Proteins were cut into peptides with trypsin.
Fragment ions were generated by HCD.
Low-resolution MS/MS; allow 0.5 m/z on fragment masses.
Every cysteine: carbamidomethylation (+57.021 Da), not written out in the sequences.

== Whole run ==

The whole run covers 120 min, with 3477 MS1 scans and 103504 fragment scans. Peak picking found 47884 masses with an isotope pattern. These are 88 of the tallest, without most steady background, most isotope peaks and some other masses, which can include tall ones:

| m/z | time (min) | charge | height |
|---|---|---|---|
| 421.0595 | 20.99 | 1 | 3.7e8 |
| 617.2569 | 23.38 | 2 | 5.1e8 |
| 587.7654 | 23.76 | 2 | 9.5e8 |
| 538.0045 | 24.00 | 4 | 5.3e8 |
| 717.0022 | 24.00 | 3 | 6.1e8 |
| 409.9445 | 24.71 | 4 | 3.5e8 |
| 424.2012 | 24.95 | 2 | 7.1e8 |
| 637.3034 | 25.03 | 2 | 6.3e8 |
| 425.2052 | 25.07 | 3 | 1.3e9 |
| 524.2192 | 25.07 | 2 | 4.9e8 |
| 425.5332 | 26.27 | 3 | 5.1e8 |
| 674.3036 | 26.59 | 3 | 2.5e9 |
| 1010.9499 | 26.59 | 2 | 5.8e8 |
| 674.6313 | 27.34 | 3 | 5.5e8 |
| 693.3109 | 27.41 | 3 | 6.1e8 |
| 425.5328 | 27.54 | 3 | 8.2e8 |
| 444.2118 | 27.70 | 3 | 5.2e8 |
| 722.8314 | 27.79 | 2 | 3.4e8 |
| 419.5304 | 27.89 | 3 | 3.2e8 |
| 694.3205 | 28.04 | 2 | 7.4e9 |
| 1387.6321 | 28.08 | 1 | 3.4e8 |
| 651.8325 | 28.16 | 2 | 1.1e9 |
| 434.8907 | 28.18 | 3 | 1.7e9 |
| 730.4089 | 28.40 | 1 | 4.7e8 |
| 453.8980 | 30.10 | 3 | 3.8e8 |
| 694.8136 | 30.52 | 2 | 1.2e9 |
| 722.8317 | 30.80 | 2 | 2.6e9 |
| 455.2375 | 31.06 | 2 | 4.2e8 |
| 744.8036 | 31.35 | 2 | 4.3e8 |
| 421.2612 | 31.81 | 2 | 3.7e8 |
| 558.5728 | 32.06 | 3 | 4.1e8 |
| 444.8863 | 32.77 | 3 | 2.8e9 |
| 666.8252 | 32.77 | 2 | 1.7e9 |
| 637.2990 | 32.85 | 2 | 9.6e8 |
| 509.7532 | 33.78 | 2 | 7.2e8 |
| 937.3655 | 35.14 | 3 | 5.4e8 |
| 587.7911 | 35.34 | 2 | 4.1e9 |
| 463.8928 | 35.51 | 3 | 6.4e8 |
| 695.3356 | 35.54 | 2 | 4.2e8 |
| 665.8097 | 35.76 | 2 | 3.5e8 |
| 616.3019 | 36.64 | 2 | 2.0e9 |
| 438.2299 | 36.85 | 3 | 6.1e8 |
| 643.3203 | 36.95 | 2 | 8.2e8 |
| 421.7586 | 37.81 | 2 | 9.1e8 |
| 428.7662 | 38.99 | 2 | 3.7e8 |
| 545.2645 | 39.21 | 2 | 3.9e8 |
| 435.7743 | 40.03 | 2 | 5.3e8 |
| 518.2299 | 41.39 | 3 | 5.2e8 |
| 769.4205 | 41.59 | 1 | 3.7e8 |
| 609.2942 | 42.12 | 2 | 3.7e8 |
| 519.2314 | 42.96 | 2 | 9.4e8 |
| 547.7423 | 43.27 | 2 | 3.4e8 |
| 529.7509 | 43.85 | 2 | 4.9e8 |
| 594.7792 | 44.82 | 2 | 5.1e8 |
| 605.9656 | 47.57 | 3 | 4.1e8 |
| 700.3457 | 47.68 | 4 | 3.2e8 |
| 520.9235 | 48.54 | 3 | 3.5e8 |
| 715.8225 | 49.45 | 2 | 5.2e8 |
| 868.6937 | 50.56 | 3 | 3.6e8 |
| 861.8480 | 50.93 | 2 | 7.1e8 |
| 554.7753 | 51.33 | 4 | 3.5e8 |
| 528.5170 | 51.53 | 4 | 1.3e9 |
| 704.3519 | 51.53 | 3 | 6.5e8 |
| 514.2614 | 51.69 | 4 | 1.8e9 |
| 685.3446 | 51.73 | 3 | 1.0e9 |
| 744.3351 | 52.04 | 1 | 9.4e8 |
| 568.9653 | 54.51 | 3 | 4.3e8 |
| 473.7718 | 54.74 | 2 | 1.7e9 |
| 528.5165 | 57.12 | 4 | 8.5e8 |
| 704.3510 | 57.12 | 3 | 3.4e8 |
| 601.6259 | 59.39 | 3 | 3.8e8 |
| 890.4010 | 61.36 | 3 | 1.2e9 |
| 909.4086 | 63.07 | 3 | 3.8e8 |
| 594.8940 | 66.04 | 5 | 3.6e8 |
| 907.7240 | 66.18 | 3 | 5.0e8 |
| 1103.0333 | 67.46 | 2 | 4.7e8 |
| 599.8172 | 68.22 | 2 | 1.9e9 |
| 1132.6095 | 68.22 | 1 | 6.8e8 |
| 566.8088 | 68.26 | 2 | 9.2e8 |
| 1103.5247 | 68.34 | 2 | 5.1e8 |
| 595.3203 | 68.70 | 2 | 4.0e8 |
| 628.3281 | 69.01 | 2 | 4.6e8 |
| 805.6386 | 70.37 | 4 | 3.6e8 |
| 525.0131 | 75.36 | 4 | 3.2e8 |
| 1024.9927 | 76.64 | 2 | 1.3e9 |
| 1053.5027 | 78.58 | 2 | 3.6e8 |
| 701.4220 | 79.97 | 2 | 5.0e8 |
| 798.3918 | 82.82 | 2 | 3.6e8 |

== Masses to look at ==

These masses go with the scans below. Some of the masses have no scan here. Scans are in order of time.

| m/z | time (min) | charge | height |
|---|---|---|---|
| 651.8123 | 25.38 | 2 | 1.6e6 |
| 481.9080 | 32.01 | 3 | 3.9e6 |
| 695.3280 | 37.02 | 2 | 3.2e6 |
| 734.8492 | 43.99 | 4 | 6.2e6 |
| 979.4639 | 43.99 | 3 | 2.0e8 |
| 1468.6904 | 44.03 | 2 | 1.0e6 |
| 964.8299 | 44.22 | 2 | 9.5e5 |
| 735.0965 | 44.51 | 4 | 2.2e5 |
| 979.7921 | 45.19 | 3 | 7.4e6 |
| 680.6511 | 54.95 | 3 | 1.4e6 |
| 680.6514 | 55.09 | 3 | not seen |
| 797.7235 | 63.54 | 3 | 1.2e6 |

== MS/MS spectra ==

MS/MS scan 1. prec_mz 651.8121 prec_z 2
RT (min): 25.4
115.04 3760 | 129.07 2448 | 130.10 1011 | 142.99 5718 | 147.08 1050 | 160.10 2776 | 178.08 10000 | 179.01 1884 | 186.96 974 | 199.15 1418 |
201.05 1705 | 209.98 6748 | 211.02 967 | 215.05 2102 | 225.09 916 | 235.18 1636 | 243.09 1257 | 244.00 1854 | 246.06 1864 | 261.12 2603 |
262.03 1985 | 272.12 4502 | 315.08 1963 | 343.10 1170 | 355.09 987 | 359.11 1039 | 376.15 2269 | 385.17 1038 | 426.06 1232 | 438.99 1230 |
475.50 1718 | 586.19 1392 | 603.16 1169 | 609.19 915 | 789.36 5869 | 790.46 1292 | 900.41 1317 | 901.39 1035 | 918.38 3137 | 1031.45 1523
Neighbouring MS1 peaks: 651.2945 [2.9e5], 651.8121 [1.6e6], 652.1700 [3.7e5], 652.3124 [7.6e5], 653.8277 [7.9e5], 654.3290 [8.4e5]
Explained peaks:
- y(1) +K, 147.08
- y(2) +N, 261.12
- y(3) +D, 376.15
- y(5) +QV, 603.16
- y(7) +GE, 789.36
- y(8) +E, 918.38
- y(9) +L, 1031.45
- b(2) +AA, 142.99
- b(3) +E, 272.12
- b(4) +L, 385.17
- y(1)-H2O, 129.07
- y(2)-H2O, 243.09
- y(3)-NH3, 359.11
- y(5)-NH3, 586.19
- y(8)-H2O, 900.41
- a(2), 115.04
- a(3) or y(2)-NH3, 244.00
- y(7) isotope, 790.46
Possible identities: {"AAELEGEQVDNK": "99%"}

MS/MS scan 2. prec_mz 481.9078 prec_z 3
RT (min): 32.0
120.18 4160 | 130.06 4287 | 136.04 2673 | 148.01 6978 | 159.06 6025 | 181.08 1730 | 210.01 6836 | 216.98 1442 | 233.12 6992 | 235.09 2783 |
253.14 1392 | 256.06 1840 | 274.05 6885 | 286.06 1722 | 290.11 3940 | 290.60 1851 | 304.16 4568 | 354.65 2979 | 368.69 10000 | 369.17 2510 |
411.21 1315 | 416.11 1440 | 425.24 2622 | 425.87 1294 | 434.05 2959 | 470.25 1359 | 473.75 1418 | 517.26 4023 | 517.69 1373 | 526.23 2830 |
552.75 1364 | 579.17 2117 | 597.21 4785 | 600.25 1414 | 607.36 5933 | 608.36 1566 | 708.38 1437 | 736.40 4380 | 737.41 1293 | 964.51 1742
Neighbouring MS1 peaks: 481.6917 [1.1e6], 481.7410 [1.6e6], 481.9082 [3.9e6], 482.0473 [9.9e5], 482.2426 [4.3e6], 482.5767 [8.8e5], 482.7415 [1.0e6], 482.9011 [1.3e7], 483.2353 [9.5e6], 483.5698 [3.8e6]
Explained peaks:
- y(1) +E, 148.01
- y(2) +S, 235.09
- y(7), 708.38
- b(4), 470.25
- b(5) +H, 607.36
- b(5)++, 304.16
- b(6) +E, 736.40
- b(6)++, 368.69
- b(7)++ +L, 425.24
- b(8) +D, 964.51
- b(9)++ +S, 526.23
- y(1)-H2O, 130.06
- y(2)-H2O, 216.98
- b(2)-NH3, 253.14
- b(8)-H2O++, 473.75
- b(9)-H2O++, 517.26
- b(10)-H2O++, 552.75
- b(5) isotope, 608.36
- b(6) isotope, 737.41
Possible identities: {"IRISHELDSASSE": "99%"}

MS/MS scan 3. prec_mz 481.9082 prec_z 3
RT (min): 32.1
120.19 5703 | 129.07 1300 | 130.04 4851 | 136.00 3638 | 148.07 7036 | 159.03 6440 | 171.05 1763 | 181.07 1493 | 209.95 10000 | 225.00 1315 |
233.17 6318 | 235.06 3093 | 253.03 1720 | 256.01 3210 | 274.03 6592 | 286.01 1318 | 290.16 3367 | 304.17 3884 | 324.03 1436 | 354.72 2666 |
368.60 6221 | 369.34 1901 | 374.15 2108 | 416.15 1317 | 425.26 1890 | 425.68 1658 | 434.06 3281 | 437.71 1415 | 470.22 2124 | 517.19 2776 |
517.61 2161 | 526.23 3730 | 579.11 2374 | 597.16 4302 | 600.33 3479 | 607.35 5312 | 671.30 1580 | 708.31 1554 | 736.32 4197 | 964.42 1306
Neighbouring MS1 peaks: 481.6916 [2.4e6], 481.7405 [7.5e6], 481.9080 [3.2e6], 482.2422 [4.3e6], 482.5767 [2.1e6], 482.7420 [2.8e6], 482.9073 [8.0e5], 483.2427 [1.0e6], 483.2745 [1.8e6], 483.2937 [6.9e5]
The same precursor as scan 2 and at about the same time. The peaks in common include scan 2's b(6), b(6)++, b(7)++, b(8), b(9)++, y(1), y(2) and y(7).
Explained peaks:
- y(1) +E, 148.07
- y(2) +S, 235.06
- y(7), 708.31
- b(4), 470.22
- b(5) +H, 607.35
- b(5)++, 304.17
- b(6) +E, 736.32
- b(6)++, 368.60
- b(7)++ +L, 425.26
- b(8) +D, 964.42
- b(9)++ +S, 526.23
- b(7)-H2O++, 416.15
- b(9)-H2O++, 517.19
Possible identities: {"IRISHELDSASSE": "99%"}

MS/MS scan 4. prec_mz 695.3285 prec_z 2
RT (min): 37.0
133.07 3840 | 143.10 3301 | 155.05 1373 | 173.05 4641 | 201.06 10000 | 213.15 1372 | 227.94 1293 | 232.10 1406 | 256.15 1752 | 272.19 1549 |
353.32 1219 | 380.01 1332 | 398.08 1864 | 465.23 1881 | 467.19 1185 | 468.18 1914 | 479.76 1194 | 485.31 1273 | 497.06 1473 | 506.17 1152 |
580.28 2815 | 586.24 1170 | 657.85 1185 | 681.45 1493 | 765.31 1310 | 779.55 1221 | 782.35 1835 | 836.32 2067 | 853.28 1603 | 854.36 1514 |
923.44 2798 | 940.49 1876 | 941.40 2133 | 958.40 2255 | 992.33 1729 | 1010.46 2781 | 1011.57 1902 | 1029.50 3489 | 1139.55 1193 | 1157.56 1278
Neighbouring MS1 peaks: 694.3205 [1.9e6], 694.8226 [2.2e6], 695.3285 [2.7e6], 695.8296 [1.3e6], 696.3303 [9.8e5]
Explained peaks:
- y(11), 992.33
- b(3) +TGP, 256.15
- b(5) +AA, 398.08
- b(6) +S, 485.31
- b(7) +T, 586.24
- b(11), 958.40
- b(12) +A, 1029.50
- y(2)-H2O, 201.06
- y(3)-H2O, 272.19
- b(5)-H2O, 380.01
- b(6)-H2O, 467.19
- b(8)-H2O, 681.45
- b(11)-H2O, 940.49
- a(3), 227.94
Possible identities: {"TGPAASTLSDGAAAEA": "90%"}

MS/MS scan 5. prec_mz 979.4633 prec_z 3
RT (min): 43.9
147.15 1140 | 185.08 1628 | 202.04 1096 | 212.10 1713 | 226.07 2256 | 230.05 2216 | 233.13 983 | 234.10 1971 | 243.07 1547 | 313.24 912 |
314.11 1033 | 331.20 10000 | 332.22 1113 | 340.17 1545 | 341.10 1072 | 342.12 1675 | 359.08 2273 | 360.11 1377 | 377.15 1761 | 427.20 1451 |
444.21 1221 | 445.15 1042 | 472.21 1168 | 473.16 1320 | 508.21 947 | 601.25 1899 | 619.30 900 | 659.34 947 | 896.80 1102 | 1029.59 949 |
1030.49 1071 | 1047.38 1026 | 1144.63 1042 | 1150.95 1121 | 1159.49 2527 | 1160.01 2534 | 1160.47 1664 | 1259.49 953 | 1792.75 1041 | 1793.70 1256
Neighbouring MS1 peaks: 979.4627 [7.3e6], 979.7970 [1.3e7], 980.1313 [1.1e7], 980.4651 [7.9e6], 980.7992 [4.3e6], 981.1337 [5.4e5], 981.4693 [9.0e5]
Explained peaks:
- y(1) +K, 147.15
- y(2) +S, 234.10
- y(3) +P, 331.20
- y(4) +L, 444.21
- y(6) +NT, 659.34
- y(9) +NKQ, 1029.59
- y(10) +D, 1144.63
- y(11) +D, 1259.49
- y(19)++, 1047.38
- y(21)++ +PQ, 1160.01
- b(2) +QT, 230.05
- b(3) +F, 377.15
- b(5) +LE, 619.30
- y(3)-H2O, 313.24
- y(3)-NH3, 314.11
- y(4)-NH3, 427.20
- b(2)-H2O, 212.10
- b(4)-H2O, 472.21
- b(4)-NH3, 473.16
- b(5)-H2O, 601.25
- a(2), 202.04
- y(16)++ or b(16)++, 896.80
- y(21)-NH3++ or y(21)-H2O++, 1150.95
- y(16) or b(16), 1792.75
Possible identities: {"QTFLEPQNSVSSEETDDNKQNTLPSK": "99%"}

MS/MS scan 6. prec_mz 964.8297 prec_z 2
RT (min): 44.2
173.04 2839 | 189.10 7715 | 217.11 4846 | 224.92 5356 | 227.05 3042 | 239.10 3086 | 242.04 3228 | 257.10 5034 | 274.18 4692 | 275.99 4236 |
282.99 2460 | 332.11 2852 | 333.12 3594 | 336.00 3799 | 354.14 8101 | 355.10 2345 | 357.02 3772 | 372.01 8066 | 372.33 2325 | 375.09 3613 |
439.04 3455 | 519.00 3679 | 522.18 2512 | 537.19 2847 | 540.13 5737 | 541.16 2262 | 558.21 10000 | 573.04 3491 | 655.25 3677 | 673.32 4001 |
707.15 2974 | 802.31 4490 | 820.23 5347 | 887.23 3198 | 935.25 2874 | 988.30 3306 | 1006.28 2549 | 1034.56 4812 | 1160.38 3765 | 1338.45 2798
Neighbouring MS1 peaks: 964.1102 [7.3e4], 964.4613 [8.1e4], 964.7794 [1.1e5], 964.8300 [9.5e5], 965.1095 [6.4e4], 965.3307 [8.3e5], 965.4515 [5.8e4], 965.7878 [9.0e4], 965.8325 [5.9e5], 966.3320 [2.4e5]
Explained peaks:
- y(2) +HT, 257.10
- y(3) +D, 372.01
- y(4) +W, 558.21
- y(5) +D, 673.32
- y(6) +F, 820.23
- y(7) +D, 935.25
- y(8) +A, 1006.28
- y(11) +CGD, 1338.45
- b(2) +SE, 217.11
- b(3) +D, 332.11
- b(6)-H2O, 573.04
- a(2), 189.10
Possible identities: {"SEDGSDCGDADFDWDHT": "99%"}

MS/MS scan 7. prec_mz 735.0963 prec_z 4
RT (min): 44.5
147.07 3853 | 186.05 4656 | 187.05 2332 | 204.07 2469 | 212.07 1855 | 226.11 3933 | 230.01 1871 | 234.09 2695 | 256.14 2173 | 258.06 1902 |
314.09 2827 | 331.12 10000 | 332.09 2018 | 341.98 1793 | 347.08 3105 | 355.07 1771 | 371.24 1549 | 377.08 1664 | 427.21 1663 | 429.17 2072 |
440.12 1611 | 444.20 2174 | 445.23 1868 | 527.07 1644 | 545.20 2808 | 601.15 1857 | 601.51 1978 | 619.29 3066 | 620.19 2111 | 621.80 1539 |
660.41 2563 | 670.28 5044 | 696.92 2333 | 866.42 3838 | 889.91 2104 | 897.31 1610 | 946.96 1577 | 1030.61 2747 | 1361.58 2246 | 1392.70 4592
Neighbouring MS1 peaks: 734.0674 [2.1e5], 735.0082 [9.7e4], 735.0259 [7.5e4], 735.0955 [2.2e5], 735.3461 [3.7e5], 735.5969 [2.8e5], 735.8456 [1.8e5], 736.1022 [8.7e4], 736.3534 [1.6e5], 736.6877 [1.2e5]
Relative to scan 5, the neutral mass is about 0.99 Da heavier. Shared peaks include scan 5's b(2), b(3), b(5), y(1), y(2), y(3) and y(4).
Explained peaks:
- y(1) +K, 147.07
- y(2) +S, 234.09
- y(3) +P, 331.12
- y(4) +L, 444.20
- y(5) +T, 545.20
- y(6) +N[+0.9840], 660.41
- y(9) +NKQ, 1030.61
- y(12) +TDD, 1361.58
- y(17)++, 946.96
- b(2) +QT, 230.01
- b(3) +F, 377.08
- b(5) +LE, 619.29
- y(3)-NH3, 314.09
- y(4)-NH3, 427.21
- b(2)-H2O, 212.07
- b(5)-H2O, 601.15
- y(16)++ or b(16)++, 897.31
Possible identities: {"QTFLEPQNSVSSEETDDNKQN[+0.9840]TLPSK": "80%", "QTFLEPQNSVSSEETDDN[+0.9840]KQNTLPSK": "10%", "QTFLEPQNSVSSEETDDNKQ[+0.9840]NTLPSK": "5%"}

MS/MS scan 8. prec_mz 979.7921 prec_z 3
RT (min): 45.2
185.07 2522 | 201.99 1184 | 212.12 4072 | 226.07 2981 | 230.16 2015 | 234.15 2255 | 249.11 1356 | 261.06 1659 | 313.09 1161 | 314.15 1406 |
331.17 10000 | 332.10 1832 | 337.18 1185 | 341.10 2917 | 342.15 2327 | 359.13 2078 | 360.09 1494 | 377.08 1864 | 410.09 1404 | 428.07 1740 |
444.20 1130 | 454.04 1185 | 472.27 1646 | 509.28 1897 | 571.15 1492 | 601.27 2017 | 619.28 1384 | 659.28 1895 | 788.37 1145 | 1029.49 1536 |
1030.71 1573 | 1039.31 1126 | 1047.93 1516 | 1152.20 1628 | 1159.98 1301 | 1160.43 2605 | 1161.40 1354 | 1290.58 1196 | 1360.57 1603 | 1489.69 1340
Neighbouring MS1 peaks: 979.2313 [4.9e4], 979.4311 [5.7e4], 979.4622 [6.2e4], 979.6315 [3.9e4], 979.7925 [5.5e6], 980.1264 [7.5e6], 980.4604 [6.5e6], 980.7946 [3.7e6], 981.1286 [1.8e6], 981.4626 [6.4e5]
Explained peaks:
- y(2) +SK, 234.15
- y(3) +P, 331.17
- y(4) +L, 444.20
- y(6) +NT, 659.28
- y(9) +NKQ, 1029.49
- y(12) +TDD, 1360.57
- y(13) +E, 1489.69
- y(19)++, 1047.93
- y(21)++ +PQ, 1160.43
- b(2) +QT, 230.16
- b(3) +F, 377.08
- b(5) +LE, 619.28
- y(3)-H2O, 313.09
- y(3)-NH3, 314.15
- b(2)-H2O, 212.12
- b(3)-H2O, 359.13
- b(4)-H2O, 472.27
- b(5)-H2O, 601.27
- a(2), 201.99
Possible identities: {"QTFLEPQN[+0.9840]SVSSEETDDNKQNTLPSK": "45%", "QTFLEPQNSVSSEETDDNKQ[+0.9840]NTLPSK": "15%", "QTFLEPQ[+0.9840]NSVSSEETDDNKQNTLPSK": "10%", "QTFLEPQNSVSSEETDDNKQN[+0.9840]TLPSK": "5%", "none of these": "25%"}

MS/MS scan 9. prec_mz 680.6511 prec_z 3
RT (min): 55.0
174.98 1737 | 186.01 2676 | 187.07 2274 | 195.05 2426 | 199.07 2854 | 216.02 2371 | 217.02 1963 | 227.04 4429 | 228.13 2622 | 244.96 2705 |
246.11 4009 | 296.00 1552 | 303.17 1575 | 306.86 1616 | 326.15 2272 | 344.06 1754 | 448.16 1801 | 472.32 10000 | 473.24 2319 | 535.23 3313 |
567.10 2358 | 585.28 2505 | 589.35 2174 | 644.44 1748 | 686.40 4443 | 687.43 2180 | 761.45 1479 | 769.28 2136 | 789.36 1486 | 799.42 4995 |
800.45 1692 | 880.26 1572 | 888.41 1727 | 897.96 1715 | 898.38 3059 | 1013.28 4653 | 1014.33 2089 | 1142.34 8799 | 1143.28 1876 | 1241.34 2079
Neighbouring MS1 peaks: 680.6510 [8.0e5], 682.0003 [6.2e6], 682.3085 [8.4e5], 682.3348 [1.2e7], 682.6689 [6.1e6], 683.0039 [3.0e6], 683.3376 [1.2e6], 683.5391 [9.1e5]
Explained peaks:
- y(2) +VK, 246.11
- y(4) +PE, 472.32
- y(5) +L, 585.28
- y(6) +T, 686.40
- y(7) +L, 799.42
- b(2) +HG, 195.05
- b(5) +DEQ, 567.10
- b(7) +DS, 769.28
- b(9) +ED, 1013.28
- b(10) +E, 1142.34
- b(11) +V, 1241.34
- b(16)++, 897.96
- b(8)-H2O, 880.26
- y(8) or b(8), 898.38
- y(4) isotope, 473.24
- y(6) isotope, 687.43
- y(7) isotope, 800.45
- b(9) isotope, 1014.33
- b(10) isotope, 1143.28
Possible identities: {"HGDEQDSEDEVLTLPEVK": "99%"}

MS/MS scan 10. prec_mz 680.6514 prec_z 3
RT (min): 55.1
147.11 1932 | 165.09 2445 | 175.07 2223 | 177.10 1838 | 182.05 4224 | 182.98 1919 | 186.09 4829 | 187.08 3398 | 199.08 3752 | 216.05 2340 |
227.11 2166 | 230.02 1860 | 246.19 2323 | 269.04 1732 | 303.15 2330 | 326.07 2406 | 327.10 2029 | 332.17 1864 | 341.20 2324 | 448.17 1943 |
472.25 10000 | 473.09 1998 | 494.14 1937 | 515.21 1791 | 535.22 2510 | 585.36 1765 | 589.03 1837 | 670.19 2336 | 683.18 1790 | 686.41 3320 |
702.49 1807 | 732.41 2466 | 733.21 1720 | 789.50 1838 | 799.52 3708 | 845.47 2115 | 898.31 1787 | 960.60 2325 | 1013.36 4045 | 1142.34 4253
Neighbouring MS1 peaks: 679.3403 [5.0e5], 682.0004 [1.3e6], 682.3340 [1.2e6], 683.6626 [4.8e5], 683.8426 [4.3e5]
The same precursor as scan 9 and at about the same time. The peaks in common include that scan's b(9), b(10), y(2), y(4), y(5), y(6) and y(7).
Explained peaks:
- y(1) +K, 147.11
- y(2) +V, 246.19
- y(4) +PE, 472.25
- y(5) +L, 585.36
- y(6) +T, 686.41
- y(7) +L, 799.52
- b(8), 898.31
- b(9) +D, 1013.36
- b(10) +E, 1142.34
- b(2)-H2O, 177.10
- y(4) isotope, 473.09
Possible identities: {"HGDEQDSEDEVLTLPEVK": "99%"}

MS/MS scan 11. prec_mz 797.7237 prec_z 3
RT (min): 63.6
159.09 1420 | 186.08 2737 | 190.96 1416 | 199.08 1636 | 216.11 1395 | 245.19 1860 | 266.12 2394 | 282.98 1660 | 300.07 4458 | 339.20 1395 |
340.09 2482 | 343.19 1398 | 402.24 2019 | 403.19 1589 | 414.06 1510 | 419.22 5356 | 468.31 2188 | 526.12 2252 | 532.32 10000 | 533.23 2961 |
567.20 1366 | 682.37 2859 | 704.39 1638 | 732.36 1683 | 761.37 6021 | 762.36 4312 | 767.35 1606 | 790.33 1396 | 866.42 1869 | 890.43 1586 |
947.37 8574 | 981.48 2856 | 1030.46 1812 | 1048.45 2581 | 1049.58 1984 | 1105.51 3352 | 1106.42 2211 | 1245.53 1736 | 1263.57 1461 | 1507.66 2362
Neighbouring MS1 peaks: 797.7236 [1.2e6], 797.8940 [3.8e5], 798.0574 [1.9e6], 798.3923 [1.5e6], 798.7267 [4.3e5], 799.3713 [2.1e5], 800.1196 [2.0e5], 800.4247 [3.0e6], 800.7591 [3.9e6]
Explained peaks:
- y(3) +PFR, 419.22
- y(4) +I, 532.32
- y(6) +GD, 704.39
- y(7) +G, 761.37
- y(8) +E, 890.43
- y(9) +G, 947.37
- y(10) +T, 1048.45
- y(11) +G, 1105.51
- y(13) +GT, 1263.57
- b(2) +GK, 186.08
- b(3) +N, 300.07
- b(4)++ +P, 199.08
- b(5) +E, 526.12
- b(7) +LQ, 767.35
- b(8) +V, 866.42
- b(9) +D, 981.48
- y(3)-NH3, 402.24
- y(10)-H2O, 1030.46
- y(13)-H2O, 1245.53
- y(15)-H2O, 1507.66
- y(4) isotope, 533.23
- y(10) isotope, 1049.58
- y(11) isotope, 1106.42
Possible identities: {"GKNPELQVDFGTGTGEGGDIPFR": "99%"}

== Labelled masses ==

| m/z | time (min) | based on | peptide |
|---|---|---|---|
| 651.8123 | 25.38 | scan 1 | AAELEGEQVDNK |
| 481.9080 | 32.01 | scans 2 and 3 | IRISHELDSASSE |
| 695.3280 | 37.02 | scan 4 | TGPAASTLSDGAAAEA |
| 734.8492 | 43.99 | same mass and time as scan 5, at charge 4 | QTFLEPQNSVSSEETDDNKQNTLPSK |
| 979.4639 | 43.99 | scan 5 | QTFLEPQNSVSSEETDDNKQNTLPSK |
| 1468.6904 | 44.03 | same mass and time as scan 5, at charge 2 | QTFLEPQNSVSSEETDDNKQNTLPSK |
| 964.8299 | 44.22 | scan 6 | SEDGSDCGDADFDWDHT |
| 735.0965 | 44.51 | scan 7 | QTFLEPQNSVSSEETDDNKQN[+0.9840]TLPSK (site uncertain) |
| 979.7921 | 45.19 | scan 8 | QTFLEPQN[+0.9840]SVSSEETDDNKQNTLPSK (only a guess) |
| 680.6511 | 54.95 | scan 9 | HGDEQDSEDEVLTLPEVK |
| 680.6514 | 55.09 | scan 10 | HGDEQDSEDEVLTLPEVK |
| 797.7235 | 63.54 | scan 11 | GKNPELQVDFGTGTGEGGDIPFR |